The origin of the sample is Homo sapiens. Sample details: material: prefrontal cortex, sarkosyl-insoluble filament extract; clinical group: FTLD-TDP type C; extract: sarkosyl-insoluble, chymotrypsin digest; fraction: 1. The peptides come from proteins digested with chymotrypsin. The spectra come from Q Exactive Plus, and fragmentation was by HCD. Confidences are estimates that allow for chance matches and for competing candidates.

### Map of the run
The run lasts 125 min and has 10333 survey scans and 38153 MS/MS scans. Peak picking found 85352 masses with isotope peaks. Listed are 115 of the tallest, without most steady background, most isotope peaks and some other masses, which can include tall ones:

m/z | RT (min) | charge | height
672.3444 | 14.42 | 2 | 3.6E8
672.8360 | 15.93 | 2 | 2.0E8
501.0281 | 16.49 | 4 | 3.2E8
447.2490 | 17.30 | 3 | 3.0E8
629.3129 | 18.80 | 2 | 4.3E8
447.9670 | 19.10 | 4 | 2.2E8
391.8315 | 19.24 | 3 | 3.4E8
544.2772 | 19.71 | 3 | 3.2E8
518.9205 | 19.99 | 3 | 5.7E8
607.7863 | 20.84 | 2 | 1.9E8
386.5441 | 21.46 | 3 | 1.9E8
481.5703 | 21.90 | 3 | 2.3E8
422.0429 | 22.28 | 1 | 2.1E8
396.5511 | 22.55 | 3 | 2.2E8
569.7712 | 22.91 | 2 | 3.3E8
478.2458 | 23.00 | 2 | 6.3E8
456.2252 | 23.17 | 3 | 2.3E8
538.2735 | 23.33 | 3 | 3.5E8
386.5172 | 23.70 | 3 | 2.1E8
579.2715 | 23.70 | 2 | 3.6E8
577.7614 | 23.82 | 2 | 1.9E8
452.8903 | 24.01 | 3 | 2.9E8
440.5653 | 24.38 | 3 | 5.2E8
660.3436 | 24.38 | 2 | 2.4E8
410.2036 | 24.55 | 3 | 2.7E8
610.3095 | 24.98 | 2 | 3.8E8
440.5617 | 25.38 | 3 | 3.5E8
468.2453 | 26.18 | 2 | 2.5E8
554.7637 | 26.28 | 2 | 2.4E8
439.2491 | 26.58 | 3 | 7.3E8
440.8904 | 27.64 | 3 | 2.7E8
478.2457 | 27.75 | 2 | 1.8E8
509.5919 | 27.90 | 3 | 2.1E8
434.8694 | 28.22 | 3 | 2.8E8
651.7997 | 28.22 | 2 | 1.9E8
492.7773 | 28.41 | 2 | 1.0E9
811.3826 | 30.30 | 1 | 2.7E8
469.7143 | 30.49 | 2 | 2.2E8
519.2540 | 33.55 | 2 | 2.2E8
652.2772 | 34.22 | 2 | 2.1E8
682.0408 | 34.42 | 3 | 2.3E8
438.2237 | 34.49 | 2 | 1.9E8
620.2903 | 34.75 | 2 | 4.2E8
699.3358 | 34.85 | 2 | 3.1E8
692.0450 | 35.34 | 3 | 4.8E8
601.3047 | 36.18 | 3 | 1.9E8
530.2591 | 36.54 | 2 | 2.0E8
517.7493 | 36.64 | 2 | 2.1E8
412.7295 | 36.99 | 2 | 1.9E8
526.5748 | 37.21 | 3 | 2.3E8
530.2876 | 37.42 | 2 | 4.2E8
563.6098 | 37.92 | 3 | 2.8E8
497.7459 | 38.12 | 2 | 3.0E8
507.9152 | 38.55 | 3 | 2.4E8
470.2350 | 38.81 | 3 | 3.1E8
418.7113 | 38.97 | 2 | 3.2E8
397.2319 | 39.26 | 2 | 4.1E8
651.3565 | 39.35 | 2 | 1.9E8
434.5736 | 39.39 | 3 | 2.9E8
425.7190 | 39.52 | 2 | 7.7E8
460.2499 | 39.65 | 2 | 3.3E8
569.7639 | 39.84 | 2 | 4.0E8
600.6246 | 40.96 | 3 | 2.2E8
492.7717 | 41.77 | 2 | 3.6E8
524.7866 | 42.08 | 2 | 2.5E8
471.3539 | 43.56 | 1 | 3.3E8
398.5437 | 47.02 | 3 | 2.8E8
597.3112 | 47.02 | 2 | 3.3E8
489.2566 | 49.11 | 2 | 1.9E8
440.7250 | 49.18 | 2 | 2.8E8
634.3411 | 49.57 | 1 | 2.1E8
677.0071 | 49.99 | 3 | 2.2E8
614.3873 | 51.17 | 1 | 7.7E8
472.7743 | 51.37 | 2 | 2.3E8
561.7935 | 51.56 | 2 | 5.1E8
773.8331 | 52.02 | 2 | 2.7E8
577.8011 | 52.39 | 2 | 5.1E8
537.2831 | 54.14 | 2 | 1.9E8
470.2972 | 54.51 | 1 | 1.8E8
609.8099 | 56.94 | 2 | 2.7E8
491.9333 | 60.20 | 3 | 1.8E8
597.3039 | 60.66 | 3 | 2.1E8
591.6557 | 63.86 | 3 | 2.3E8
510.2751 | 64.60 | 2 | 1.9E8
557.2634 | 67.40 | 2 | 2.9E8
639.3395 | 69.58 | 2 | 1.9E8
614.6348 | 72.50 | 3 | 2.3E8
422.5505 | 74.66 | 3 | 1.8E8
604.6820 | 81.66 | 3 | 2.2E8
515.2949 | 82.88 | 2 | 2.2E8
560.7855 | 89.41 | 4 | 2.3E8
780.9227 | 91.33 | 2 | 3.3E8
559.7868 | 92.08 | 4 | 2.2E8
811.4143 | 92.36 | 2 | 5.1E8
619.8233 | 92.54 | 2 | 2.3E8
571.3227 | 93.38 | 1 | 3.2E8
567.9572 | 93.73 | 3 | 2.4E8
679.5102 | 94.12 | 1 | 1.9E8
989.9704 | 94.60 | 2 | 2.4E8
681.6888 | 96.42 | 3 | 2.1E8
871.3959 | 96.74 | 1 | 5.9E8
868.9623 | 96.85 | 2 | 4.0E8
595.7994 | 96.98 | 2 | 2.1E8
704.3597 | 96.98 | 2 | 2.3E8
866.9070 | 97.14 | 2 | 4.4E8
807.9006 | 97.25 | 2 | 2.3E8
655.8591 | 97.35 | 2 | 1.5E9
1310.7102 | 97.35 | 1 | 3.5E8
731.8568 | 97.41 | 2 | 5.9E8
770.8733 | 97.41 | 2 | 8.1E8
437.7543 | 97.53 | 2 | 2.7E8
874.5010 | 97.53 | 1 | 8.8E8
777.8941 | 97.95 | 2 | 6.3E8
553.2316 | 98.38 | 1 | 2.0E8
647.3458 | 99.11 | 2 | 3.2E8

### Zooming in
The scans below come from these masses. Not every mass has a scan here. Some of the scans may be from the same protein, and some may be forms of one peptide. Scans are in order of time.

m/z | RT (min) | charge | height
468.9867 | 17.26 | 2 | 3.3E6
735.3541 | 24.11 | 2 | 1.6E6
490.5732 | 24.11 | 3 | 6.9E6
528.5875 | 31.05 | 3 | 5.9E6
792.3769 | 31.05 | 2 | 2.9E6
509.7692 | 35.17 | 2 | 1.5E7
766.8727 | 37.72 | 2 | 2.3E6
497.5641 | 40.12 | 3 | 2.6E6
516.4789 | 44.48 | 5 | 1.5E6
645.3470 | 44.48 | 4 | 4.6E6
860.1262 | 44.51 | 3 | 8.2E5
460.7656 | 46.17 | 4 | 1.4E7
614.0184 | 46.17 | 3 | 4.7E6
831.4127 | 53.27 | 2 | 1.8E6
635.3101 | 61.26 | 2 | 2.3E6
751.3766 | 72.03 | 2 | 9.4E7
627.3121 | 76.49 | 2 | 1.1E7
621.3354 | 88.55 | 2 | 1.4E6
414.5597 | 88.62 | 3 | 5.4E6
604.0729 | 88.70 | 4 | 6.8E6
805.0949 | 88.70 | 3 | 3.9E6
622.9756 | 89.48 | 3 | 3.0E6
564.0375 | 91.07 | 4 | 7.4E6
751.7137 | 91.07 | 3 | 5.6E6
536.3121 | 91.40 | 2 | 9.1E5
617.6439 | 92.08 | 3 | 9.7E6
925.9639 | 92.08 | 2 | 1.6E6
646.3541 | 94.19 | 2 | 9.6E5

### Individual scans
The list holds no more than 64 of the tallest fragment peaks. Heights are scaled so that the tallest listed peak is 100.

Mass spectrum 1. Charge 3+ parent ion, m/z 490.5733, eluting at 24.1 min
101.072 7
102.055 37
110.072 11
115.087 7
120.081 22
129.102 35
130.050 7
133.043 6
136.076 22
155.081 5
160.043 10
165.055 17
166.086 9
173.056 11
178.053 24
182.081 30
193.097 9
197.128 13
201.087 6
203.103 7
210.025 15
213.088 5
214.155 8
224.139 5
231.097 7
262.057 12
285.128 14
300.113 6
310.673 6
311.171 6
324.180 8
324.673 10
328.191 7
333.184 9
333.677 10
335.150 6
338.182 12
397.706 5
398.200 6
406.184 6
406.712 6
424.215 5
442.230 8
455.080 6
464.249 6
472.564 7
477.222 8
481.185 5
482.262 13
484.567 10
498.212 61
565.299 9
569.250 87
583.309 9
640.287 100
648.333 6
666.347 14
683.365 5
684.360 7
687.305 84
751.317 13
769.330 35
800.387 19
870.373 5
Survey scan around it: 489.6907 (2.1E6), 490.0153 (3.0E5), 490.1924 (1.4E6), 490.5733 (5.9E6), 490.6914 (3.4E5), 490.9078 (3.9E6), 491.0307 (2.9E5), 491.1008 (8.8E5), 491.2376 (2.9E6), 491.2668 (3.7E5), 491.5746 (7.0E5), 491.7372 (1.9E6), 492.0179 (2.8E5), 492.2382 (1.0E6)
Peak identities:
- y1 +Y, 182.081
- y2 +R, 338.182
- y3 +C(cam), 498.212
- y4 +A, 569.250
- y4^2+, 285.128
- y5 +A, 640.287
- y6 +E, 769.330
- y7 +T, 870.373
- y3-NH3, 481.185
- y6-H2O, 751.317
- b2-H2O, 224.139
- b4-NH3, 482.262
- b5-NH3, 583.309
- b6-H2O, 683.365
- b6-NH3, 684.360
- b7-H2O^2+, 406.712
- b8-H2O^2+, 442.230
- a1, 101.072
- a2, 214.155
- precursor-H2O^3+, 484.567
- EA internal, 201.087
- TT internal, 203.103
- ET-H2O internal, 213.088
- ET internal, 231.097
- imm(E), 102.055
- imm(C(cam)), 133.043
- imm(Y), 136.076
Putative IDs:
1. QLKETTEAAC(cam)RY (prob. 99%)
Protein: Glutathione S-transferase kappa 1 (GSTK1, Q9Y2Q3)

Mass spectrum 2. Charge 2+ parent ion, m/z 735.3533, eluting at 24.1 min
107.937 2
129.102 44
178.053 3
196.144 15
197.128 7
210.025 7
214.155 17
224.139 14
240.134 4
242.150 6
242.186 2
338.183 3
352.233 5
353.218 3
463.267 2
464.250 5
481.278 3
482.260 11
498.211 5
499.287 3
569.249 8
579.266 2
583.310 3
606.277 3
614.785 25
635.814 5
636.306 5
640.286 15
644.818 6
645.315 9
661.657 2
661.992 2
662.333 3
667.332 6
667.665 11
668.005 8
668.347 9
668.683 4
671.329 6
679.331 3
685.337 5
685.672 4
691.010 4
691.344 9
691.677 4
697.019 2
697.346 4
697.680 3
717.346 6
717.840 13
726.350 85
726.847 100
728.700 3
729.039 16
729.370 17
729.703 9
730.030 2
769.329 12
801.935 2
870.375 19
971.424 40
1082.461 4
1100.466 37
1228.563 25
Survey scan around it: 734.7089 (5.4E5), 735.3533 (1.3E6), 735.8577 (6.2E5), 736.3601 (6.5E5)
The same neutral mass as scan 1, at another charge and at about the same time. Recurring here: that scan's y2, y3, y4, y5, y6 and y7.
Peak identities:
- y2 +RY, 338.183
- y3 +C(cam), 498.211
- y4 +A, 569.249
- y5 +A, 640.286
- y6 +E, 769.329
- y7 +T, 870.375
- y8 +T, 971.424
- y9 +E, 1100.466
- y10 +K, 1228.563
- y10^2+, 614.785
- y11^2+ +L, 671.329
- b2 +QL, 242.150
- b4 +KE, 499.287
- b11^2+, 644.818
- y9-H2O, 1082.461
- y10-NH3^2+, 606.277
- b2-H2O, 224.139
- b3-H2O, 352.233
- b3-NH3, 353.218
- b4-H2O, 481.278
- b4-NH3, 482.260
- b5-NH3, 583.310
- b11-H2O^2+, 635.814
- b11-NH3^2+, 636.306
- a2, 214.155
- precursor-H2O^2+, 726.350
- precursor-NH3^2+, 726.847
- LK internal, 242.186
- b11^2+ iso1, 645.315
Putative IDs:
1. QLKETTEAAC(cam)RY (prob. 99%)
Protein: Glutathione S-transferase kappa 1 (GSTK1, Q9Y2Q3)

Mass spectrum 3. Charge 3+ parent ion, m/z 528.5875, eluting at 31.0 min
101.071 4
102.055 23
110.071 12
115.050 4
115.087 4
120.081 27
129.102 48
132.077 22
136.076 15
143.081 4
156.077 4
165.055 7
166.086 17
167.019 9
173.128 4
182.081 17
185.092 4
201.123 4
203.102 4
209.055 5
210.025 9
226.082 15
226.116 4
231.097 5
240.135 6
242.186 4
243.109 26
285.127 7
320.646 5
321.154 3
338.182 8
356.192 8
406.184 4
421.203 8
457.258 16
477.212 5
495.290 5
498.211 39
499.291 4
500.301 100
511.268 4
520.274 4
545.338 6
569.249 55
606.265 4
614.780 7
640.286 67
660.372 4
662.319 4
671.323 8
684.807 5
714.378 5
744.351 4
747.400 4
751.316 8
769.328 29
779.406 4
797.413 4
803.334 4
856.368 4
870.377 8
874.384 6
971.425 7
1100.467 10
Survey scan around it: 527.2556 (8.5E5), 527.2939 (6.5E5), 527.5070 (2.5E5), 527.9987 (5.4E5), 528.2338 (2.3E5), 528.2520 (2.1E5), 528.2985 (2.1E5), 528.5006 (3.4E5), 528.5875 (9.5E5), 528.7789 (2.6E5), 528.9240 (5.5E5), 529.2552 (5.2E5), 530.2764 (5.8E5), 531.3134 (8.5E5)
Relative to scan 1, this peptide measures about 114.04 Da heavier. The peaks in common include scan 1's y1, y2, y3, y4, y4^2+, y5, y6 and y7.
Peak identities:
- y1 +Y, 182.081
- y2 +R, 338.182
- y3 +C(cam), 498.211
- y4 +A, 569.249
- y4^2+, 285.127
- y5 +A, 640.286
- y5^2+, 320.646
- y6 +E, 769.328
- y7 +T, 870.377
- y8 +T, 971.425
- y9 +E, 1100.467
- y10^2+ +K, 614.780
- y11^2+ +L, 671.323
- b2 +NQ, 243.109
- b3 +L, 356.192
- b6 +KET, 714.378
- y2-NH3, 321.154
- y6-H2O, 751.316
- y8-H2O^2+, 477.212
- y10-NH3^2+, 606.265
- y11-H2O^2+, 662.319
- b2-NH3, 226.082
- b7-H2O, 797.413
- AA-CO internal, 115.087
- AA internal, 143.081
- TT-H2O internal, 185.092
- TT internal, 203.102
- ET internal, 231.097
- LK internal, 242.186
- imm(Q), 101.071
- imm(E), 102.055
- imm(Y), 136.076
Putative IDs:
1. NQLKETTEAAC(cam)RY (prob. 99%)
Protein: Glutathione S-transferase kappa 1 (GSTK1, Q9Y2Q3)

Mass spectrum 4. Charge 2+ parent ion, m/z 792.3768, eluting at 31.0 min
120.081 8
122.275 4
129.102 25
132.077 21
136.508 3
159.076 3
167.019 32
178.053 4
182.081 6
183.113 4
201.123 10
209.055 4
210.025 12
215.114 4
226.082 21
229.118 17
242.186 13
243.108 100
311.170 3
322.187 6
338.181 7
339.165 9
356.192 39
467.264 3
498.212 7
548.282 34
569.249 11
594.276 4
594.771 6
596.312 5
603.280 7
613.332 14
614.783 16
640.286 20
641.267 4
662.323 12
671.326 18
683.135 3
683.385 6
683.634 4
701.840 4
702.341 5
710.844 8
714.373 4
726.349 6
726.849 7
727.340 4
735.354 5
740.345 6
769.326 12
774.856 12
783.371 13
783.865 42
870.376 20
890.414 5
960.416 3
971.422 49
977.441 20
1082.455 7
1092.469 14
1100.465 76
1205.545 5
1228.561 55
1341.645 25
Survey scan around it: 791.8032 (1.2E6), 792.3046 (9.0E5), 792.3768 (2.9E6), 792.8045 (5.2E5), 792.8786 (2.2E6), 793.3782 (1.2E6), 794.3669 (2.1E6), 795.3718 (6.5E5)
Same neutral mass as scan 3, at another charge and at about the same time. Shared peaks include scan 3's y4, y5, y6, y7, y8, y9, y10^2+ and y11^2+.
Peak identities:
- y1 +Y, 182.081
- y2 +R, 338.181
- y3 +C(cam), 498.212
- y4 +A, 569.249
- y5 +A, 640.286
- y6 +E, 769.326
- y7 +T, 870.376
- y8 +T, 971.422
- y9 +E, 1100.465
- y10 +K, 1228.561
- y10^2+, 614.783
- y11 +L, 1341.645
- y11^2+, 671.326
- y12^2+ +Q, 735.354
- b2 +NQ, 243.108
- b3 +L, 356.192
- b5 +KE, 613.332
- b6 +T, 714.373
- b12^2+, 701.840
- y9-H2O, 1082.455
- y11-H2O^2+, 662.323
- y12-H2O^2+, 726.349
- y12-NH3^2+, 726.849
- b2-NH3, 226.082
- b3-NH3, 339.165
- b4-NH3, 467.264
- a2, 215.114
- precursor-H2O^2+, 783.371
- precursor-NH3^2+, 783.865
- LK internal, 242.186
- b12^2+ iso1, 702.341
Putative IDs:
1. NQLKETTEAAC(cam)RY (prob. 99%)
Protein: Glutathione S-transferase kappa 1 (GSTK1, Q9Y2Q3)

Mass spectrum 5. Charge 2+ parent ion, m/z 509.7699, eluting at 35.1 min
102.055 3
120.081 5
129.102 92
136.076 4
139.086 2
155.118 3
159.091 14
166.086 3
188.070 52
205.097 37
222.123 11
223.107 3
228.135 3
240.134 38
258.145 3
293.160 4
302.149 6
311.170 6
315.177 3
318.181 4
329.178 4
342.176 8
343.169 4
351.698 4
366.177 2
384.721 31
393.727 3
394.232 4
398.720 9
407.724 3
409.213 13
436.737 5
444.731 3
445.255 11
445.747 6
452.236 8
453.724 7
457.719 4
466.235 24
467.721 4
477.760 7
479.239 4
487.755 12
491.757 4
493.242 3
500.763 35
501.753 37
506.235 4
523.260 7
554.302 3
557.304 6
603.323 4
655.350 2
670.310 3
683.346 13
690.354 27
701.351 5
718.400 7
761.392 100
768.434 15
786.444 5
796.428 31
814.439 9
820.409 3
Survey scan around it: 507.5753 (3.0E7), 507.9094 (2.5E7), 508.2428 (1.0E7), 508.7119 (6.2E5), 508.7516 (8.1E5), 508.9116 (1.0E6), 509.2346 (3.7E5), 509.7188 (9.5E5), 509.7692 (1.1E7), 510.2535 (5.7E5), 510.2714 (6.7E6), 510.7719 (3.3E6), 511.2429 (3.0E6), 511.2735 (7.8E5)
Peak identities:
- y1 +W, 205.097
- y2 +L, 318.181
- y4 +RE, 603.323
- y5 +S, 690.354
- y6 +A, 761.392
- b2 +EK, 258.145
- b3 +A, 329.178
- b6 +SRE, 701.351
- b7 +L, 814.439
- b7^2+, 407.724
- y4-H2O^2+, 293.160
- y7-NH3^2+, 436.737
- b2-H2O, 240.134
- b3-H2O, 311.170
- b5-H2O, 554.302
- b6-H2O, 683.346
- b6-H2O^2+, 342.176
- b7-H2O, 796.428
- b7-H2O^2+, 398.720
- a1, 102.055
- a7, 786.444
- precursor-H2O^2+, 500.763
- ASR internal, 315.177
- imm(W), 159.091
Putative IDs:
1. EKASRELW (prob. 99%)
Protein: Glutathione S-transferase kappa 1 (GSTK1, Q9Y2Q3)

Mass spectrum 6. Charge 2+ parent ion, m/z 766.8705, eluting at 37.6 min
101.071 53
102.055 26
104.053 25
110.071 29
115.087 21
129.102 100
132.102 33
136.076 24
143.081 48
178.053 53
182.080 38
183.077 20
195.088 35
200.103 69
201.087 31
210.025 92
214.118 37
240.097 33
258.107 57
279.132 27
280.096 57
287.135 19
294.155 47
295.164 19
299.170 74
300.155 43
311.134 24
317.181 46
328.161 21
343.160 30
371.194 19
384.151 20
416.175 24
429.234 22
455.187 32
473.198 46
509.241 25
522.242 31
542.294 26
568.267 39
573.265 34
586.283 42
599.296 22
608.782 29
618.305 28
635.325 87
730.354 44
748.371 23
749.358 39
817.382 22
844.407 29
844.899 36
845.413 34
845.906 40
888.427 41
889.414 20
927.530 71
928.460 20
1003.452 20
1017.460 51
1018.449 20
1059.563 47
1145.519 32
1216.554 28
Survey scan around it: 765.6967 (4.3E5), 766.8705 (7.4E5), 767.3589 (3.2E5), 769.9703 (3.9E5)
Peak identities:
- y1 +L, 132.102
- y3 +QG, 317.181
- b2 +AA, 143.081
- b3 +A, 214.118
- b4 +E, 343.160
- b6 +KA, 542.294
- b8 +GM, 730.354
- b9 +S, 817.382
- b10 +A, 888.427
- b11 +E, 1017.460
- b11^2+, 509.241
- b12 +Q, 1145.519
- b12^2+, 573.265
- b13 +A, 1216.554
- b13^2+, 608.782
- y3-H2O, 299.170
- y3-NH3, 300.155
- y4-NH3, 371.194
- a2, 115.087
- QAQ internal, 328.161
- SAEQ internal, 416.175
- imm(Q), 101.071
- imm(E), 102.055
- imm(M), 104.053
Putative IDs:
1. AAAEKAGMSAEQAQGL (prob. 99%)
Protein: Glutathione S-transferase kappa 1 (GSTK1, Q9Y2Q3)

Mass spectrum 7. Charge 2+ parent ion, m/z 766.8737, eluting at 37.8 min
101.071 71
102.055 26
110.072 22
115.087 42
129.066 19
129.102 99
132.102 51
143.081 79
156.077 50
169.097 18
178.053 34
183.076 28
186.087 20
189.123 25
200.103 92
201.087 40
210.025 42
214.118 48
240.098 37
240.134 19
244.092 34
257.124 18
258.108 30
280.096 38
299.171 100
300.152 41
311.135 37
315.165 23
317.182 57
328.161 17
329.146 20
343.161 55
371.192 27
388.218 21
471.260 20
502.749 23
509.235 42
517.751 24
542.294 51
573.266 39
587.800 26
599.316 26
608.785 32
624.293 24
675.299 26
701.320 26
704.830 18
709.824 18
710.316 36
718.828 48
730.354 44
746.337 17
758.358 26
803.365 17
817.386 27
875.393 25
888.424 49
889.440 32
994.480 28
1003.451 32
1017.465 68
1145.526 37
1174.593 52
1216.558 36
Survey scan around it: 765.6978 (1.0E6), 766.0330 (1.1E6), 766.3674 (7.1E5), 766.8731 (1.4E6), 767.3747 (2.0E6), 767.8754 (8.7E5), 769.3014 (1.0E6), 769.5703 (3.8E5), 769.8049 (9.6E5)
Same precursor as scan 6 and at about the same time. Recurring here: that scan's b11, b11^2+, b12, b12^2+, b13, b13^2+, y1 and y3.
Peak identities:
- y1 +L, 132.102
- y2 +G, 189.123
- y3 +Q, 317.182
- y4 +A, 388.218
- b2 +AA, 143.081
- b3 +A, 214.118
- b4 +E, 343.161
- b5 +K, 471.260
- b6 +A, 542.294
- b7 +G, 599.316
- b8 +M, 730.354
- b9 +S, 817.386
- b10 +A, 888.424
- b11 +E, 1017.465
- b11^2+, 509.235
- b12 +Q, 1145.526
- b12^2+, 573.266
- b13 +A, 1216.558
- b13^2+, 608.785
- b15^2+ +QG, 701.320
- y3-H2O, 299.171
- y3-NH3, 300.152
- y4-NH3, 371.192
- a2, 115.087
- a4, 315.165
- precursor-NH3^2+, 758.358
- AG internal, 129.066
- AE-H2O internal, 183.076
- QG internal, 186.087
- QA internal, 200.103
- AE internal, 201.087
- EQ-H2O internal, 240.098
- AQG internal, 257.124
- EQ internal, 258.108
- AEQ-H2O internal, 311.135
- QAQ internal, 328.161
- AEQ internal, 329.146
- imm(Q), 101.071
- imm(E), 102.055
Putative IDs:
1. AAAEKAGMSAEQAQGL (prob. 99%)
Protein: Glutathione S-transferase kappa 1 (GSTK1, Q9Y2Q3)

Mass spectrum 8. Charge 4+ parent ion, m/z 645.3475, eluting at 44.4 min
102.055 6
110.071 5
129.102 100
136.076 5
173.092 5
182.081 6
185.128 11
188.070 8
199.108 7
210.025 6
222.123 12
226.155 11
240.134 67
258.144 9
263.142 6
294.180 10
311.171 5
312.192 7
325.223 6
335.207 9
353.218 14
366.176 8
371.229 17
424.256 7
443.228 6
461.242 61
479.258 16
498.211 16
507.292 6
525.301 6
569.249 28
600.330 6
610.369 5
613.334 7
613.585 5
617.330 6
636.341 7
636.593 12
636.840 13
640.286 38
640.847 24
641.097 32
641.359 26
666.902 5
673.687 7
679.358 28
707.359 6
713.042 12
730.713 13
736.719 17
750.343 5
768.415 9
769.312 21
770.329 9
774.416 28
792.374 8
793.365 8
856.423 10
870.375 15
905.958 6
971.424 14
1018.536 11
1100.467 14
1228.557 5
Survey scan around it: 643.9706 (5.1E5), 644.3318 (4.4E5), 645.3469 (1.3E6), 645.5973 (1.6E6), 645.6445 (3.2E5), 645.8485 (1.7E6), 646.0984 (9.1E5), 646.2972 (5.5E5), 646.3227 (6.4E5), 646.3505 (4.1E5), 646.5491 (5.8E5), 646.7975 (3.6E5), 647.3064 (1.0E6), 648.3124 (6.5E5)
Relative to scan 3, the neutral mass is about 994.62 Da heavier. The peaks in common include scan 3's y1, y3, y4, y5, y7, y8 and y9.
Peak identities:
- y1 +Y, 182.081
- y3 +C(cam)R, 498.211
- y4 +A, 569.249
- y5 +A, 640.286
- y7 +TE, 870.375
- y8 +T, 971.424
- y9 +E, 1100.467
- y10 +K, 1228.557
- y13^2+ +NQL, 792.374
- y14^2+ +K, 856.423
- y15^2+ +V, 905.958
- y17^2+ +PK, 1018.536
- y17^3+, 679.358
- y18^3+ +T, 713.042
- y19^3+ +A, 736.719
- y20^3+ +I, 774.416
- b2 +EK, 258.144
- b3 +I, 371.229
- b2-H2O, 240.134
- b3-H2O, 353.218
- b4-H2O, 424.256
- b5-H2O, 525.301
- b12-H2O^2+, 666.902
- a1, 102.055
- precursor-H2O^4+, 640.847
- AT internal, 173.092
- IA internal, 185.128
- TP internal, 199.108
- PK internal, 226.155
- PKV internal, 325.223
- imm(Y), 136.076
- precursor-H2O^4+ iso1, 641.097
Putative IDs:
1. EKIATPKVKNQLKETTEAAC(cam)RY (prob. 99%)
Protein: Glutathione S-transferase kappa 1 (GSTK1, Q9Y2Q3)

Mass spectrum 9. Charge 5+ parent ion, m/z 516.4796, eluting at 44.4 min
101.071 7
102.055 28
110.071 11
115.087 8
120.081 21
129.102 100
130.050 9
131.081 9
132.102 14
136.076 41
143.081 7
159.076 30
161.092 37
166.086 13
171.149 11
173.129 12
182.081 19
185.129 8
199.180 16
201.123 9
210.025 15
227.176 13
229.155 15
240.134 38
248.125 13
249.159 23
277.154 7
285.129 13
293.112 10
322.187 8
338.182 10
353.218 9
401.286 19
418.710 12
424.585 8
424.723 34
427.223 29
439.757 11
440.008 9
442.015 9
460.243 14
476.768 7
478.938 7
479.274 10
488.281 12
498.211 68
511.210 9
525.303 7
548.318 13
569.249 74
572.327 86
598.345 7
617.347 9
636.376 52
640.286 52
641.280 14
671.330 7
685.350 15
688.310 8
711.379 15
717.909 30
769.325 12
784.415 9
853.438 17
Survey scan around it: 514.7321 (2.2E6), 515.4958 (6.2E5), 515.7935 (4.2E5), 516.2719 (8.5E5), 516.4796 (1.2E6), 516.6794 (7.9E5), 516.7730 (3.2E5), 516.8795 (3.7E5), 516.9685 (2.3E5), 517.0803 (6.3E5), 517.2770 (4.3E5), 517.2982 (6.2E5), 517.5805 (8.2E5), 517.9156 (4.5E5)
The same neutral mass as scan 8, in a different charge state and at about the same time. Shared peaks include scan 8's y1, y3, y4 and y5.
Peak identities:
- y1 +Y, 182.081
- y2 +R, 338.182
- y3 +C(cam), 498.211
- y4 +A, 569.249
- y4^2+, 285.129
- y5 +A, 640.286
- y6 +E, 769.325
- y11^2+, 671.330
- b2-H2O, 240.134
- b3-H2O, 353.218
- b5-H2O, 525.303
- a1, 102.055
- KETT internal, 460.243
- imm(Q), 101.071
- imm(Y), 136.076
Putative IDs:
1. EKIATPKVKNQLKETTEAAC(cam)RY (prob. 90%)
Protein: Glutathione S-transferase kappa 1 (GSTK1, Q9Y2Q3)

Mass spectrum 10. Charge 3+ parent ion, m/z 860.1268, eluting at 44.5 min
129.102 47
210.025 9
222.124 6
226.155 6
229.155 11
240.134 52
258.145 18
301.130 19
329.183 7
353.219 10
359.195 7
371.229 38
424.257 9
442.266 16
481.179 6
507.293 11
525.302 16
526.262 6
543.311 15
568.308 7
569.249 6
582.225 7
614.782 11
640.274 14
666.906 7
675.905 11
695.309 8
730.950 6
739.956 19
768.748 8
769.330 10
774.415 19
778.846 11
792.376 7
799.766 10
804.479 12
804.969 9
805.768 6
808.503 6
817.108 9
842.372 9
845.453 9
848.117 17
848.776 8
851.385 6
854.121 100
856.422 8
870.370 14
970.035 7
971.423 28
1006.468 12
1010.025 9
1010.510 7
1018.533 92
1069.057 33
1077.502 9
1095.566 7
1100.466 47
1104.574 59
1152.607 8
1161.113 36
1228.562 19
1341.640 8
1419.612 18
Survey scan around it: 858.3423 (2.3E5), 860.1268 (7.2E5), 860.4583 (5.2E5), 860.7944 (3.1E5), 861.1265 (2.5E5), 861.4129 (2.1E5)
Same neutral mass as scan 8, in a different charge state and at about the same time. The peaks in common include that scan's y7, y8, y9, y10, y13^2+, y14^2+, y17^2+ and y20^3+.
Peak identities:
- y4, 569.249
- y6 +EA, 769.330
- y7 +T, 870.370
- y8 +T, 971.423
- y9 +E, 1100.466
- y10 +K, 1228.562
- y10^2+, 614.782
- y11 +L, 1341.640
- y13^2+ +NQ, 792.376
- y14^2+ +K, 856.422
- y17^2+ +PKV, 1018.533
- y18^2+ +T, 1069.057
- y19^2+ +A, 1104.574
- y20^2+ +I, 1161.113
- y20^3+, 774.415
- y21^3+ +K, 817.108
- b2 +EK, 258.145
- b3 +I, 371.229
- b4 +A, 442.266
- b5 +T, 543.311
- b12^2+, 675.905
- b13^2+ +K, 739.956
- b14^2+ +E, 804.479
- b17^2+ +TTE, 970.035
- y17-NH3^2+, 1010.025
- y19-H2O^2+, 1095.566
- y20-NH3^2+, 1152.607
- b2-H2O, 240.134
- b3-H2O, 353.219
- b4-H2O, 424.257
- b5-H2O, 525.302
- b12-H2O^2+, 666.906
- b13-H2O^2+, 730.950
- precursor-H2O^3+, 854.121
- PK internal, 226.155
- KET internal, 359.195
Putative IDs:
1. EKIATPKVKNQLKETTEAAC(cam)RY (prob. 99%)
Protein: Glutathione S-transferase kappa 1 (GSTK1, Q9Y2Q3)

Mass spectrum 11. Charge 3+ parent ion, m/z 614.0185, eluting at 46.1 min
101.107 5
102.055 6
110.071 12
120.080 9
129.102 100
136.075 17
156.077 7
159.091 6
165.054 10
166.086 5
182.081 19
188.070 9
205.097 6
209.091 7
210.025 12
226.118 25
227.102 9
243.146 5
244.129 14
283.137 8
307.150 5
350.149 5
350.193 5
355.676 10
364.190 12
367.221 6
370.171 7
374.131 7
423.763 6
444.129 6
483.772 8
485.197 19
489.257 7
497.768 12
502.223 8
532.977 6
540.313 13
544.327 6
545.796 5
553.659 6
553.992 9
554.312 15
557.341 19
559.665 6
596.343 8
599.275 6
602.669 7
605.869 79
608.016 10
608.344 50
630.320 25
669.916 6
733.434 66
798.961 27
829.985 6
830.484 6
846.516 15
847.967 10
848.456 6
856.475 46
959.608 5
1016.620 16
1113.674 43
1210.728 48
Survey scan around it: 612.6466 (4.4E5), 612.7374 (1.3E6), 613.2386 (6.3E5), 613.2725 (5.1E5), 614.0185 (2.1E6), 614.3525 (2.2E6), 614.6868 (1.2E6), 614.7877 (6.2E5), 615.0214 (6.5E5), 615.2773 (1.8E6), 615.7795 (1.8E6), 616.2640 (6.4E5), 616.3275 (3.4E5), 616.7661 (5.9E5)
Peak identities:
- y1 +Y, 182.081
- y6, 733.434
- y6^2+, 367.221
- y7 +L, 846.516
- y7^2+, 423.763
- y8 +L, 959.608
- y9 +G, 1016.620
- y10 +P, 1113.674
- y10^2+, 557.341
- y11 +P, 1210.728
- y11^2+, 605.869
- y12^2+ +K, 669.916
- y15^2+ +SGN, 798.961
- y15^3+, 532.977
- y16^2+ +D, 856.475
- b2 +KD, 244.129
- b3^2+ +S, 166.086
- b5 +GN, 502.223
- b6 +K, 630.320
- b7^2+ +P, 364.190
- b10^2+ +PGL, 497.768
- b11^2+ +L, 554.312
- b16^2+, 829.985
- y16-NH3^2+, 847.967
- b2-H2O, 226.118
- b2-NH3, 227.102
- b4-H2O, 370.171
- b5-NH3, 485.197
- b6-NH3^2+, 307.150
- b7-NH3^2+, 355.676
- b10-NH3^2+, 489.257
- b11-NH3^2+, 545.796
- a1, 101.107
- precursor-H2O^3+, 608.016
- precursor-NH3^3+, 608.344
- NK internal, 243.146
- DSGN internal, 374.131
- imm(Y), 136.075
- b16^2+ iso1, 830.484
Putative IDs:
1. KDSGNKPPGLLPRKGLY (prob. 99%)
Protein: Glutathione S-transferase kappa 1 (GSTK1, Q9Y2Q3)

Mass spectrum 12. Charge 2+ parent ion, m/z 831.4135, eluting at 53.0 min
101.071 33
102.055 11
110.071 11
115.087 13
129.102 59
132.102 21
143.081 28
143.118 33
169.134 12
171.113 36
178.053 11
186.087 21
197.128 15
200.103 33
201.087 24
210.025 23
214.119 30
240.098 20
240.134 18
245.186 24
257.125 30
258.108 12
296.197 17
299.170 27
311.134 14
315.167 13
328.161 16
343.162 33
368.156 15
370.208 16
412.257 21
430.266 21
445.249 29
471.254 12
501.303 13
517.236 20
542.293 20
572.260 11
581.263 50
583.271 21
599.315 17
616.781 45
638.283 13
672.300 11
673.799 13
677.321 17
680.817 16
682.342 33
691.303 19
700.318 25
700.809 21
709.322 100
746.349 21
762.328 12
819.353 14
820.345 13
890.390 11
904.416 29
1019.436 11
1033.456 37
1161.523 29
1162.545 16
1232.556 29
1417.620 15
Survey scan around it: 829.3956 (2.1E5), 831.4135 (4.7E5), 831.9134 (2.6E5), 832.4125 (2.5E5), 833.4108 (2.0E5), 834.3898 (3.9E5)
Against scan 7, this peptide measures about 129.08 Da heavier. Shared peaks include scan 7's b2, b3, b4, b5, b6, b7 and y1.
Peak identities:
- y1 +L, 132.102
- y2 +L, 245.186
- y4 +QG, 430.266
- y5 +A, 501.303
- b2 +AA, 143.081
- b3 +A, 214.119
- b4 +E, 343.162
- b5 +K, 471.254
- b6 +A, 542.293
- b7 +G, 599.315
- b8 +M(ox), 746.349
- b10 +SA, 904.416
- b11 +E, 1033.456
- b11^2+, 517.236
- b12 +Q, 1161.523
- b12^2+, 581.263
- b13 +A, 1232.556
- b13^2+, 616.781
- b14^2+ +Q, 680.817
- b15^2+ +G, 709.322
- y4-H2O, 412.257
- b12-H2O^2+, 572.260
- b14-NH3^2+, 672.300
- b15-H2O^2+, 700.318
- b15-NH3^2+, 700.809
- a2, 115.087
- a4, 315.167
- GL-CO internal, 143.118
- GL internal, 171.113
- QG internal, 186.087
- QA internal, 200.103
- AE internal, 201.087
- EQ-H2O internal, 240.098
- AQG internal, 257.125
- EQ internal, 258.108
- QGL internal, 299.170
- QAQ internal, 328.161
- AQGL internal, 370.208
- imm(Q), 101.071
- imm(E), 102.055
Putative IDs:
1. AAAEKAGM(ox)SAEQAQGLL (prob. 99%)
Protein: Glutathione S-transferase kappa 1 (GSTK1, Q9Y2Q3)

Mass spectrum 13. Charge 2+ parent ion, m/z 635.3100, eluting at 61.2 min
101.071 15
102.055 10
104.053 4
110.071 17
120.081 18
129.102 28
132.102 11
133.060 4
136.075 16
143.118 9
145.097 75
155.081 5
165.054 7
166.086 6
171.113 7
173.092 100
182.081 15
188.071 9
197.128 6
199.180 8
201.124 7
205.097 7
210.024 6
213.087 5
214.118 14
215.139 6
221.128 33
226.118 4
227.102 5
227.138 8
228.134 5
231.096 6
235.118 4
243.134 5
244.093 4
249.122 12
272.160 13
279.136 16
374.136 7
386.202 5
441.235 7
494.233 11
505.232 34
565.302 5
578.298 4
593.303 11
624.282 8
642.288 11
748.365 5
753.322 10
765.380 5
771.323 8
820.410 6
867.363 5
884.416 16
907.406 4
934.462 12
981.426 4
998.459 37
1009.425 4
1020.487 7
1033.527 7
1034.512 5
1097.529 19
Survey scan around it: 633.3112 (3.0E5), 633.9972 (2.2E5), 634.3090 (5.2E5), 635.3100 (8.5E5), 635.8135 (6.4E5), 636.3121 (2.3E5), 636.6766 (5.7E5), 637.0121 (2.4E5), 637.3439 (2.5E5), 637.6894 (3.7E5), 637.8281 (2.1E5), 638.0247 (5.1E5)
Peak identities:
- y1 +L, 132.102
- y2 +M(ox), 279.136
- y4 +PE, 505.232
- y5 +H, 642.288
- y7 +LE, 884.416
- y8 +N, 998.459
- y9 +V, 1097.529
- b2 +TA, 173.092
- b3 +V, 272.160
- b4 +N, 386.202
- y2-CH4SO, 215.139
- y4-CH4SO, 441.235
- y5-H2O, 624.282
- y6-H2O, 753.322
- y8-CH4SO, 934.462
- y8-NH3, 981.426
- y9-CH4SO, 1033.527
- b2-H2O, 155.081
- b7-NH3, 748.365
- a2, 145.097
- AV-CO internal, 143.118
- AV internal, 171.113
- VN internal, 214.118
- PE internal, 227.102
- NL internal, 228.134
- HP internal, 235.118
- LE internal, 243.134
- PEM(ox) internal, 374.136
- NLEH internal, 494.233
- imm(E), 102.055
- imm(M), 104.053
- imm(H), 110.071
Putative IDs:
1. TAVNLEHPEM(ox)L (prob. 99%)
Protein: Glutathione S-transferase kappa 1 (GSTK1, Q9Y2Q3)

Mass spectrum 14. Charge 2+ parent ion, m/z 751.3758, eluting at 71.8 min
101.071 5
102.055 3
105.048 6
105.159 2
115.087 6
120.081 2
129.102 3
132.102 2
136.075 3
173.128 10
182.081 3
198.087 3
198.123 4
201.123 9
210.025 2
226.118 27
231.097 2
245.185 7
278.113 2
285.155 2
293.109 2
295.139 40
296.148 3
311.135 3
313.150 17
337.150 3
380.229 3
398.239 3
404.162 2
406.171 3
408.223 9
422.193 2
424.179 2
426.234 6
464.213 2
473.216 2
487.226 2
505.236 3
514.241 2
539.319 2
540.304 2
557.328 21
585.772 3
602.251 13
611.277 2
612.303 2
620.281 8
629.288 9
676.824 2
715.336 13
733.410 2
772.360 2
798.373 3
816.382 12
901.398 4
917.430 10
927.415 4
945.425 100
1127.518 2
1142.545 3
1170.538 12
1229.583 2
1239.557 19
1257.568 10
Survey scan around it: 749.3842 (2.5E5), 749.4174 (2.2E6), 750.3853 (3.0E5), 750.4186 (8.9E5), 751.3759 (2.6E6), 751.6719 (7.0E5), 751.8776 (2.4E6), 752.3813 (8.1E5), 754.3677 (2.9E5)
Peak identities:
- y1 +L, 132.102
- y2 +I, 245.185
- y5 +PQS, 557.328
- b4, 487.226
- b5 +D, 602.251
- b6 +I, 715.336
- b7 +T, 816.382
- b8 +E, 945.425
- b8^2+, 473.216
- b10 +PQ, 1170.538
- b10^2+, 585.772
- b11 +S, 1257.568
- b11^2+, 629.288
- y5-H2O, 539.319
- y5-NH3, 540.304
- b7-H2O, 798.373
- b8-H2O, 927.415
- b8-H2O^2+, 464.213
- b11-H2O, 1239.557
- b11-H2O^2+, 620.281
- b12-H2O^2+, 676.824
- a8, 917.430
- a10, 1142.545
- SI-CO internal, 173.128
- PQ-CO internal, 198.123
- SI internal, 201.123
- PQ internal, 226.118
- TE internal, 231.097
- PQS-H2O internal, 295.139
- PQS internal, 313.150
- PQSI internal, 426.234
- imm(Q), 101.071
- imm(E), 102.055
Putative IDs:
1. SRNEDITEPQSIL (prob. 99%)
Protein: Glutathione S-transferase kappa 1 (GSTK1, Q9Y2Q3)

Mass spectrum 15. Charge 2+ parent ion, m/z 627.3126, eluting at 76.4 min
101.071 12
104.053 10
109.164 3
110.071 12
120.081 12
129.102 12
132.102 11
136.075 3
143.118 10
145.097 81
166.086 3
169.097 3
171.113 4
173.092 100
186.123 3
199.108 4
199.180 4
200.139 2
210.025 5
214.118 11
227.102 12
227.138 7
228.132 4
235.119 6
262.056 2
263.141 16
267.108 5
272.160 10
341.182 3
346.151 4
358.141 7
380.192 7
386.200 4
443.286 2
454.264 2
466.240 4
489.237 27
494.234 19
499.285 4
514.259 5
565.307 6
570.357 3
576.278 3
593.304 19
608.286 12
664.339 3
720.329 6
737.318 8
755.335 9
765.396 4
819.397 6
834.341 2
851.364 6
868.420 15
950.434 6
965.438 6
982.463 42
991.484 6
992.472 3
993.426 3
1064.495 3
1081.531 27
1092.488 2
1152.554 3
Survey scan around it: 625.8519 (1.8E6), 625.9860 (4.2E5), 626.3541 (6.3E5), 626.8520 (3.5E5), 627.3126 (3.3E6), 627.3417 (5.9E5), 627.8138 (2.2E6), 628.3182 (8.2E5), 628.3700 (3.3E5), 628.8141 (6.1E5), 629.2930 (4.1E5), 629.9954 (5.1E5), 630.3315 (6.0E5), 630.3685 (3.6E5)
Compared with scan 13, the neutral mass is about 15.99 Da lighter. Recurring here: that scan's b2, b3, b4 and y1. Moved by the same mass: that scan's y2 to 263.141, y4 to 489.237, y7 to 868.420, y8 to 982.463, y9 to 1081.531.
Peak identities:
- y1 +L, 132.102
- y2 +M, 263.141
- y4 +PE, 489.237
- y6 +EH, 755.335
- y7 +L, 868.420
- y8 +N, 982.463
- y9 +V, 1081.531
- y10 +A, 1152.554
- b2 +TA, 173.092
- b3 +V, 272.160
- b4 +N, 386.200
- b5 +L, 499.285
- b7 +EH, 765.396
- b9 +PE, 991.484
- y5-H2O, 608.286
- y6-H2O, 737.318
- y8-NH3, 965.438
- y9-NH3, 1064.495
- a2, 145.097
- AV-CO internal, 143.118
- AV internal, 171.113
- VN-CO internal, 186.123
- PE-CO internal, 199.108
- NL-CO internal, 200.139
- VN internal, 214.118
- PE internal, 227.102
- NL internal, 228.132
- HP internal, 235.119
- EH internal, 267.108
- PEM internal, 358.141
- LEH internal, 380.192
- NLEH internal, 494.234
- imm(M), 104.053
- imm(H), 110.071
Putative IDs:
1. TAVNLEHPEML (prob. 99%)
Protein: Glutathione S-transferase kappa 1 (GSTK1, Q9Y2Q3)

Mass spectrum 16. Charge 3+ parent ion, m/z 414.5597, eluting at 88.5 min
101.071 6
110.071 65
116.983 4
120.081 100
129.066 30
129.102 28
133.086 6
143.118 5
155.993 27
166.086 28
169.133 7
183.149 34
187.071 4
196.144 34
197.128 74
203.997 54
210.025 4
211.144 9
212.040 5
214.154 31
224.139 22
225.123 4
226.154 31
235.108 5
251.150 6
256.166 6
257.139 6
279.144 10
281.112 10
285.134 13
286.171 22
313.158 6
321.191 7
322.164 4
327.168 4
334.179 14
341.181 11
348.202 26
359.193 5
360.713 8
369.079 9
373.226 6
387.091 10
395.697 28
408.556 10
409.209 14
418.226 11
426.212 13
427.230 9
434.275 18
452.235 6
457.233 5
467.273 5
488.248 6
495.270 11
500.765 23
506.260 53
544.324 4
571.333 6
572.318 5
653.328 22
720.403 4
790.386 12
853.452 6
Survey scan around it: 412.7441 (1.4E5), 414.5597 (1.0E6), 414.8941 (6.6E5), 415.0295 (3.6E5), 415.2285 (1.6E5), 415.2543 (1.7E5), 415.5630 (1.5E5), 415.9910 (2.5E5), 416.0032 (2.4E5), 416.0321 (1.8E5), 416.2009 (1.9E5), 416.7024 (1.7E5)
Peak identities:
- y1 +F, 166.086
- y2 +D, 281.112
- y3 +K, 409.209
- y4 +P, 506.260
- y5 +F, 653.328
- y5^2+, 327.168
- y6 +H, 790.386
- y6^2+, 395.697
- y7^2+ +I, 452.235
- y8^2+ +P, 500.765
- y8^3+, 334.179
- y4-H2O, 488.248
- b2-H2O, 224.139
- b2-NH3, 225.123
- b3-H2O, 321.191
- b4-H2O, 434.275
- b5-H2O, 571.333
- b5-NH3, 572.318
- b5-H2O^2+, 286.171
- a1, 101.071
- a2, 214.154
- precursor-H2O^3+, 408.556
- IP-CO internal, 183.149
- IP internal, 211.144
- PK internal, 226.154
- IH internal, 251.150
- HF-CO internal, 257.139
- HF internal, 285.134
- PKD internal, 341.181
- PIH internal, 348.202
- PIHF internal, 495.270
- imm(H), 110.071
- imm(F), 120.081
Putative IDs:
1. QIPIHFPKDF (prob. 99%)
Protein: Glutathione S-transferase kappa 1 (GSTK1, Q9Y2Q3)

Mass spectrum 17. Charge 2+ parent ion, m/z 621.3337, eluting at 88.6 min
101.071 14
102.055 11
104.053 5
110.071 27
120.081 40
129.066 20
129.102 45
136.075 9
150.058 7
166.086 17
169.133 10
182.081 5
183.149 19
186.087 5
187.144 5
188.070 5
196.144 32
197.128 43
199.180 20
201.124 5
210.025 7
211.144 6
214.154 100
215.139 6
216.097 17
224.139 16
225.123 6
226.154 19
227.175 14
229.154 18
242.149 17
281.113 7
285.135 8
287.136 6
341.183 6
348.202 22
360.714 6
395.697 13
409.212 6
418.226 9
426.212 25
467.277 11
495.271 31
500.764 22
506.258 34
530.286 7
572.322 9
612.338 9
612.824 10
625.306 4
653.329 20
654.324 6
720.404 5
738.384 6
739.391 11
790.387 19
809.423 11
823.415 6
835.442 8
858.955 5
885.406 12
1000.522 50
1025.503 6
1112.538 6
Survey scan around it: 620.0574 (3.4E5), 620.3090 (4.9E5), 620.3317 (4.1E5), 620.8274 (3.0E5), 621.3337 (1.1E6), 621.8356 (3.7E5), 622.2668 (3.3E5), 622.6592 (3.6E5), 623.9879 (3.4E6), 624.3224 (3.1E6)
Same neutral mass as scan 16, at another charge and at about the same time. The peaks in common include that scan's y1, y2, y3, y4, y5, y6, y6^2+ and y8^2+.
Peak identities:
- y1 +F, 166.086
- y2 +D, 281.113
- y3 +K, 409.212
- y4 +P, 506.258
- y5 +F, 653.329
- y6 +H, 790.387
- y6^2+, 395.697
- y8 +PI, 1000.522
- y8^2+, 500.764
- b2 +QI, 242.149
- b2-H2O, 224.139
- b2-NH3, 225.123
- b5-NH3, 572.322
- b9-NH3^2+, 530.286
- a1, 101.071
- a2, 214.154
- precursor-NH3^2+, 612.824
- IP-CO internal, 183.149
- IP internal, 211.144
- PK internal, 226.154
- HF internal, 285.135
- PKD internal, 341.183
- PIH internal, 348.202
- PIHF internal, 495.271
- imm(H), 110.071
- imm(F), 120.081
Putative IDs:
1. QIPIHFPKDF (prob. 90%)
Protein: Glutathione S-transferase kappa 1 (GSTK1, Q9Y2Q3)

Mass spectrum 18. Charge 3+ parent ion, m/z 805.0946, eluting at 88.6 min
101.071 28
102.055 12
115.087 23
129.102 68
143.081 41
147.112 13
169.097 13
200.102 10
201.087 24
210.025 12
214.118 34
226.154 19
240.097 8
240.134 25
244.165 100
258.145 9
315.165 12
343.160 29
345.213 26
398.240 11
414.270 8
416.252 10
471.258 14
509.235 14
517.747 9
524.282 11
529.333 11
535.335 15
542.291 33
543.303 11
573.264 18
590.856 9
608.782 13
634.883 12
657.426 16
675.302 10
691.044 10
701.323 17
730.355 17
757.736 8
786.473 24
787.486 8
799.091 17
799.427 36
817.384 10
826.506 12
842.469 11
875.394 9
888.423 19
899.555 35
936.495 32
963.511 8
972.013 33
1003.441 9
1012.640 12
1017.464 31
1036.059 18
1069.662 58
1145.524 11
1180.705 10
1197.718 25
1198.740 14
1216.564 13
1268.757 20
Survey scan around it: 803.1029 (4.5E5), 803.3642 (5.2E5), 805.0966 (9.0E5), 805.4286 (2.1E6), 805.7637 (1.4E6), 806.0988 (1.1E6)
Relative to scan 7, the neutral mass is about 880.53 Da heavier. The peaks in common include scan 7's b10, b11, b11^2+, b12, b12^2+, b13, b13^2+ and b15^2+. Moved by the same mass: scan 7's y1 to 1012.640 (y9 here), y2 to 1069.662 (y10 here), y3 to 1197.718 (y11 here), y4 to 1268.757 (y12 here).
Peak identities:
- y1 +K, 147.112
- y2 +P, 244.165
- y3 +T, 345.213
- y4 +A, 416.252
- y5 +I, 529.333
- y6 +K, 657.426
- y7 +E, 786.473
- y8 +L, 899.555
- y9 +L, 1012.640
- y10 +G, 1069.662
- y10^2+, 535.335
- y11 +Q, 1197.718
- y12 +A, 1268.757
- y12^2+, 634.883
- y16^2+, 842.469
- y18^2+ +GM, 936.495
- y19^2+ +A, 972.013
- y20^2+ +K, 1036.059
- y22^3+ +AE, 757.736
- b2 +AA, 143.081
- b3 +A, 214.118
- b4 +E, 343.160
- b5 +K, 471.258
- b6 +A, 542.291
- b8 +GM, 730.355
- b9 +S, 817.384
- b10 +A, 888.423
- b11 +E, 1017.464
- b11^2+, 509.235
- b12 +Q, 1145.524
- b12^2+, 573.264
- b13 +A, 1216.564
- b13^2+, 608.782
- b15^2+ +QG, 701.323
- y1-H2O, 129.102
- y2-H2O, 226.154
- y4-H2O, 398.240
- y19-NH3^2+, 963.511
- b6-H2O, 524.282
- a2, 115.087
- a4, 315.165
- precursor-H2O^3+, 799.091
- precursor-NH3^3+, 799.427
- QA internal, 200.102
- AE internal, 201.087
- EK-H2O internal, 240.134
- EK internal, 258.145
- KIAT internal, 414.270
- imm(Q), 101.071
- imm(E), 102.055
Putative IDs:
1. AAAEKAGMSAEQAQGLLEKIATPK (prob. 99%)
Protein: Glutathione S-transferase kappa 1 (GSTK1, Q9Y2Q3)

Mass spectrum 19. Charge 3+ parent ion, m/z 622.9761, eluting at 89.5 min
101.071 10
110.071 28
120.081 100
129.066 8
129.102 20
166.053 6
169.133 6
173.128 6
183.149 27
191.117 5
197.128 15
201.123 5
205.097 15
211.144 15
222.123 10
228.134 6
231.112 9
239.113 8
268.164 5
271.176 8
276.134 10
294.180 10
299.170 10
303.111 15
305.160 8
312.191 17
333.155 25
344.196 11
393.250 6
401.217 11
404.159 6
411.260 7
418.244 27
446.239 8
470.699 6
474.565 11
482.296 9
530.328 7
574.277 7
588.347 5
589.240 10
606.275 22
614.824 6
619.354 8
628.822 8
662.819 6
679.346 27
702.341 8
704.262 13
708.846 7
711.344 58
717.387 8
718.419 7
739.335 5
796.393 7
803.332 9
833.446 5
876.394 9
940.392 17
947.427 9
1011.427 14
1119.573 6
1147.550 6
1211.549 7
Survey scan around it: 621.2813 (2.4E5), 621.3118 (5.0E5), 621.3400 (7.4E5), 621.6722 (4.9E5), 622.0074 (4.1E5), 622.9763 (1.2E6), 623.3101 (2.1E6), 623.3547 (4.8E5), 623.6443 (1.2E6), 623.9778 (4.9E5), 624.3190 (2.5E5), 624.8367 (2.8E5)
Peak identities:
- y1 +M(ox), 166.053
- y2 +H, 303.111
- y3 +T, 404.159
- y5 +GQ, 589.240
- y6 +D, 704.262
- y7 +V, 803.332
- y8 +H, 940.392
- y8^2+, 470.699
- y9 +A, 1011.427
- y11 +TV, 1211.549
- y11^2+, 606.275
- y12^2+ +I, 662.819
- y13^2+ +P, 711.344
- y15^2+ +GL, 796.393
- b2 +GA, 129.066
- b3 +F, 276.134
- b4 +G, 333.155
- b5 +L, 446.239
- y2-CH4SO, 239.113
- y7-CH4SO, 739.335
- y8-CH4SO, 876.394
- y9-CH4SO, 947.427
- y11-CH4SO, 1147.550
- y11-CH4SO^2+, 574.277
- y13-CH4SO^2+, 679.346
- y13-H2O^2+, 702.341
- a2, 101.071
- a4, 305.160
- a5, 418.244
- TV-CO internal, 173.128
- LP-CO internal, 183.149
- TV internal, 201.123
- FG internal, 205.097
- LP internal, 211.144
- GLP internal, 268.164
- PIT-H2O internal, 294.180
- PIT internal, 312.191
- PITV internal, 411.260
- PITVA internal, 482.296
- PITVAH internal, 619.354
- imm(H), 110.071
- imm(F), 120.081
Putative IDs:
1. GAFGLPITVAHVDGQTHM(ox) (prob. 98%)
Protein: Glutathione S-transferase kappa 1 (GSTK1, Q9Y2Q3)

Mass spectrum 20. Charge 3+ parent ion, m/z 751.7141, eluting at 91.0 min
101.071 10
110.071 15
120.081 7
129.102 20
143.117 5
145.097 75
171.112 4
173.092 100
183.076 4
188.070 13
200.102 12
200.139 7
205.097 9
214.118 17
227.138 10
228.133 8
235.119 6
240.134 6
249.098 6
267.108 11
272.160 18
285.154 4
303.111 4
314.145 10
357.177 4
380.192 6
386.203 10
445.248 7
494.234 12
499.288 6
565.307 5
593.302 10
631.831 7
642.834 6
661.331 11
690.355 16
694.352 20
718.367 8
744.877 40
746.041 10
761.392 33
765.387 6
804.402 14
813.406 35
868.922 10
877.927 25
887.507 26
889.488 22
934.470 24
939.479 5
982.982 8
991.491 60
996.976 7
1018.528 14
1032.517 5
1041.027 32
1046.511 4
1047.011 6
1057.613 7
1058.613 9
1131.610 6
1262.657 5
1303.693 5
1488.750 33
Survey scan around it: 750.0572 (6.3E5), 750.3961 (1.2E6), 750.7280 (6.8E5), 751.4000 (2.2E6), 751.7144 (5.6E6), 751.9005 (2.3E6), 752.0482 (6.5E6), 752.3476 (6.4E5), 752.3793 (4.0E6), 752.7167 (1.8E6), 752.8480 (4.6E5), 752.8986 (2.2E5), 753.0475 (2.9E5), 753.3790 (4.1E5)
Against scan 15, the neutral mass is about 999.51 Da heavier. The peaks in common include that scan's b2, b3, b4, b5, b7 and b9. Moved by the same mass: that scan's y1 to 1131.610 (y9 here), y2 to 1262.657 (y10 here), y4 to 1488.750 (y12 here).
Peak identities:
- y1 +W, 205.097
- y5, 690.355
- y6 +A, 761.392
- y7 +K, 889.488
- y7^2+, 445.248
- y8 +E, 1018.528
- y9 +L, 1131.610
- y10 +M, 1262.657
- y10^2+, 631.831
- y12 +PE, 1488.750
- y12^2+, 744.877
- y13^2+ +H, 813.406
- y14^2+ +E, 877.927
- y15^2+ +L, 934.470
- y16^3+ +N, 661.331
- y17^2+ +V, 1041.027
- y17^3+, 694.352
- b2 +TA, 173.092
- b3 +V, 272.160
- b4 +N, 386.203
- b5 +L, 499.288
- b7 +EH, 765.387
- b9 +PE, 991.491
- y13-H2O^2+, 804.402
- y14-H2O^2+, 868.922
- y16-NH3^2+, 982.982
- y17-NH3^2+, 1032.517
- a2, 145.097
- precursor-NH3^3+, 746.041
- AV-CO internal, 143.117
- AV internal, 171.112
- KA internal, 200.139
- VN internal, 214.118
- NL internal, 228.133
- HP internal, 235.119
- EH-H2O internal, 249.098
- EH internal, 267.108
- AVN internal, 285.154
- NLE internal, 357.177
- LEH internal, 380.192
- NLEH internal, 494.234
- imm(H), 110.071
Putative IDs:
1. TAVNLEHPEMLEKASRELW (prob. 99%)
Protein: Glutathione S-transferase kappa 1 (GSTK1, Q9Y2Q3)

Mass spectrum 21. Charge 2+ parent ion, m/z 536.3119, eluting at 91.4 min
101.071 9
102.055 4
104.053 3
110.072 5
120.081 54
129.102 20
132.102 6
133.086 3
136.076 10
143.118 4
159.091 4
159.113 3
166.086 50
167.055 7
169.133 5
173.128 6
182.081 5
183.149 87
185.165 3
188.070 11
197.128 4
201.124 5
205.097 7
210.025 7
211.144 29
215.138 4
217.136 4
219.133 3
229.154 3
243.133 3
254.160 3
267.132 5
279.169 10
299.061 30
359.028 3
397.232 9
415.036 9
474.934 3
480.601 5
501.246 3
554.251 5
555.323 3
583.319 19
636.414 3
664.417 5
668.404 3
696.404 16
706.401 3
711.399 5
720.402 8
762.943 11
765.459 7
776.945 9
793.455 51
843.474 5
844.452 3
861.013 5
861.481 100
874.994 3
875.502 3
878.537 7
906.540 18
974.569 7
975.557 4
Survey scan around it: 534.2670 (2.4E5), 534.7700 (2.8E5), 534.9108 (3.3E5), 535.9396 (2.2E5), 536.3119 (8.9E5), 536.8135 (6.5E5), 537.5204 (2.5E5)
Peak identities:
- y1 +F, 166.086
- y2 +L, 279.169
- y7, 861.481
- y8 +L, 974.569
- b2 +PL, 211.144
- b6, 664.417
- b7 +E, 793.455
- b7^2+, 397.232
- b8 +L, 906.540
- y7-H2O, 843.474
- y7-NH3, 844.452
- a2, 183.149
- a6, 636.414
- a7, 765.459
- TV-CO internal, 173.128
- TV internal, 201.124
- EL-CO internal, 215.138
- EL internal, 243.133
- PR internal, 254.160
- PRTVE internal, 583.319
- PRTVEL internal, 696.404
- imm(E), 102.055
- imm(F), 120.081
Putative IDs:
1. PLPRTVELF (prob. 99%)
Protein: Glutathione S-transferase kappa 1 (GSTK1, Q9Y2Q3)

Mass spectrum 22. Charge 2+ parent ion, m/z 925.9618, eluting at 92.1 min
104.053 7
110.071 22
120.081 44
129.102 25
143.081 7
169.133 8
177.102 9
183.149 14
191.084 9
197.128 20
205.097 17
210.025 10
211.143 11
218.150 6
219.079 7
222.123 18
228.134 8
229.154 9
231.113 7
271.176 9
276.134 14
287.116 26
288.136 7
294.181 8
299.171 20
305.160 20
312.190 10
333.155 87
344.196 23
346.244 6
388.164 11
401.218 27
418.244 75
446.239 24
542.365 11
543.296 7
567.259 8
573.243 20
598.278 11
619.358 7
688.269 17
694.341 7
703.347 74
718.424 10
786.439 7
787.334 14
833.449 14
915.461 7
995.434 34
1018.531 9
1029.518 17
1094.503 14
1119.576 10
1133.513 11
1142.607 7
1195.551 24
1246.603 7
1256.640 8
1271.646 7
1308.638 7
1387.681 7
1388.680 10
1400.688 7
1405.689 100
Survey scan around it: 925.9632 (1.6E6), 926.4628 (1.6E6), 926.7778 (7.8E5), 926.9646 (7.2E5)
Against scan 19, the neutral mass is about 16.00 Da lighter. Recurring here: that scan's b3, b4 and b5. Moved by the same mass: scan 19's y2 to 287.116, y3 to 388.164, y5 to 573.243, y6 to 688.269, y7 to 787.334.
Peak identities:
- y2 +HM, 287.116
- y3 +T, 388.164
- y5 +GQ, 573.243
- y6 +D, 688.269
- y7 +V, 787.334
- y9 +AH, 995.434
- y10 +V, 1094.503
- y11 +T, 1195.551
- y11^2+, 598.278
- y12 +I, 1308.638
- y13 +P, 1405.689
- y13^2+, 703.347
- b3 +GAF, 276.134
- b4 +G, 333.155
- b5 +L, 446.239
- b6 +P, 543.296
- y13-H2O, 1387.681
- y13-H2O^2+, 694.341
- a4, 305.160
- a5, 418.244
- FG-CO internal, 177.102
- LP-CO internal, 183.149
- FG internal, 205.097
- LP internal, 211.143
- PIT-H2O internal, 294.181
- PIT internal, 312.190
- PITVAH internal, 619.358
- imm(M), 104.053
- imm(H), 110.071
- imm(F), 120.081
- y13-H2O iso1, 1388.680
Putative IDs:
1. GAFGLPITVAHVDGQTHM (prob. 99%)
Protein: Glutathione S-transferase kappa 1 (GSTK1, Q9Y2Q3)

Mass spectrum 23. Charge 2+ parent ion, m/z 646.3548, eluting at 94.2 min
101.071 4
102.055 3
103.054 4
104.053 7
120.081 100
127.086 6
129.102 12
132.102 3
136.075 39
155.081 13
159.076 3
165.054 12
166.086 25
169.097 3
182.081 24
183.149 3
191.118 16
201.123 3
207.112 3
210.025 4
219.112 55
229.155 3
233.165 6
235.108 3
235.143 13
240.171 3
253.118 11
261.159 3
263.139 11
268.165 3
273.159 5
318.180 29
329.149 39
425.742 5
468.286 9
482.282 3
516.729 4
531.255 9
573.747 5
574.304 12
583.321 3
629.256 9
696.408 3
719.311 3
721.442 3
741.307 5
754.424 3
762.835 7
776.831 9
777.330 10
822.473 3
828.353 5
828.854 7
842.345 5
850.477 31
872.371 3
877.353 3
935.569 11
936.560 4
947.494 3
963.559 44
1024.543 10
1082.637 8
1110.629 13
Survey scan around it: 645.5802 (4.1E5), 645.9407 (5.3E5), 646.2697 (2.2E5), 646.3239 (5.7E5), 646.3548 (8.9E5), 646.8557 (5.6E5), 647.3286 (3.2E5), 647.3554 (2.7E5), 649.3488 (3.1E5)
Peak identities:
- y1 +Y, 182.081
- y2 +F, 329.149
- y8, 1024.543
- b2 +GP, 155.081
- b3 +L, 268.165
- b8, 850.477
- b8^2+, 425.742
- b9 +L, 963.559
- b9^2+, 482.282
- b10 +F, 1110.629
- a2, 127.086
- a3, 240.171
- a9, 935.569
- a10, 1082.637
- TV internal, 201.123
- LF-CO internal, 233.165
- LF internal, 261.159
- PRTVE internal, 583.321
- imm(E), 102.055
- imm(F), 120.081
- imm(Y), 136.075
Putative IDs:
1. GPLPRTVELFY (prob. 99%)
Protein: Glutathione S-transferase kappa 1 (GSTK1, Q9Y2Q3)

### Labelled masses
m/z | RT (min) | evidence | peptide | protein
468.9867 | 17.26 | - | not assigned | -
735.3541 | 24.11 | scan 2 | QLKETTEAAC(cam)RY | GSTK1
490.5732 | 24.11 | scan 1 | QLKETTEAAC(cam)RY | GSTK1
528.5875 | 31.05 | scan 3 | NQLKETTEAAC(cam)RY | GSTK1
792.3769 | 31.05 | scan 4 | NQLKETTEAAC(cam)RY | GSTK1
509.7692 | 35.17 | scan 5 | EKASRELW | GSTK1
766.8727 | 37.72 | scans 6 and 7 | AAAEKAGMSAEQAQGL | GSTK1
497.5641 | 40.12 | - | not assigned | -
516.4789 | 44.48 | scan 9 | EKIATPKVKNQLKETTEAAC(cam)RY | GSTK1
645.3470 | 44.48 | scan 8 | EKIATPKVKNQLKETTEAAC(cam)RY | GSTK1
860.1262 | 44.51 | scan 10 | EKIATPKVKNQLKETTEAAC(cam)RY | GSTK1
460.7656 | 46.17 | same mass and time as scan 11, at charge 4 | KDSGNKPPGLLPRKGLY | GSTK1
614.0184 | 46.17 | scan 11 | KDSGNKPPGLLPRKGLY | GSTK1
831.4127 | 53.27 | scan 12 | AAAEKAGM(ox)SAEQAQGLL | GSTK1
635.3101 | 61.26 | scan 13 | TAVNLEHPEM(ox)L | GSTK1
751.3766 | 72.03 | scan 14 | SRNEDITEPQSIL | GSTK1
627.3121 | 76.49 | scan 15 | TAVNLEHPEML | GSTK1
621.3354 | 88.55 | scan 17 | QIPIHFPKDF | GSTK1
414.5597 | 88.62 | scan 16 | QIPIHFPKDF | GSTK1
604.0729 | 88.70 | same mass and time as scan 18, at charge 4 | AAAEKAGMSAEQAQGLLEKIATPK | GSTK1
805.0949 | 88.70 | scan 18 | AAAEKAGMSAEQAQGLLEKIATPK | GSTK1
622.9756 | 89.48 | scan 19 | GAFGLPITVAHVDGQTHM(ox) | GSTK1
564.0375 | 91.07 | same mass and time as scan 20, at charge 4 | TAVNLEHPEMLEKASRELW | GSTK1
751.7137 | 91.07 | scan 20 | TAVNLEHPEMLEKASRELW | GSTK1
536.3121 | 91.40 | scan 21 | PLPRTVELF | GSTK1
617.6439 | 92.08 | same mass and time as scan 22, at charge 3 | GAFGLPITVAHVDGQTHM | GSTK1
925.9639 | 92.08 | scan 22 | GAFGLPITVAHVDGQTHM | GSTK1
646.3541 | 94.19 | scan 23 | GPLPRTVELFY | GSTK1

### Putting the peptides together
- Scans 1, 2, 3, 4, 5, 6, 7, 8, 9, 10, 11, 12, 13, 14, 15, 16, 17, 18, 19, 20, 21, 22 and 23: 15 peptides of Glutathione S-transferase kappa 1 (GSTK1, Q9Y2Q3). These scans cover residues 2-12, 49-65, 78-87, 104-122 and 127-196 of its 226 residues.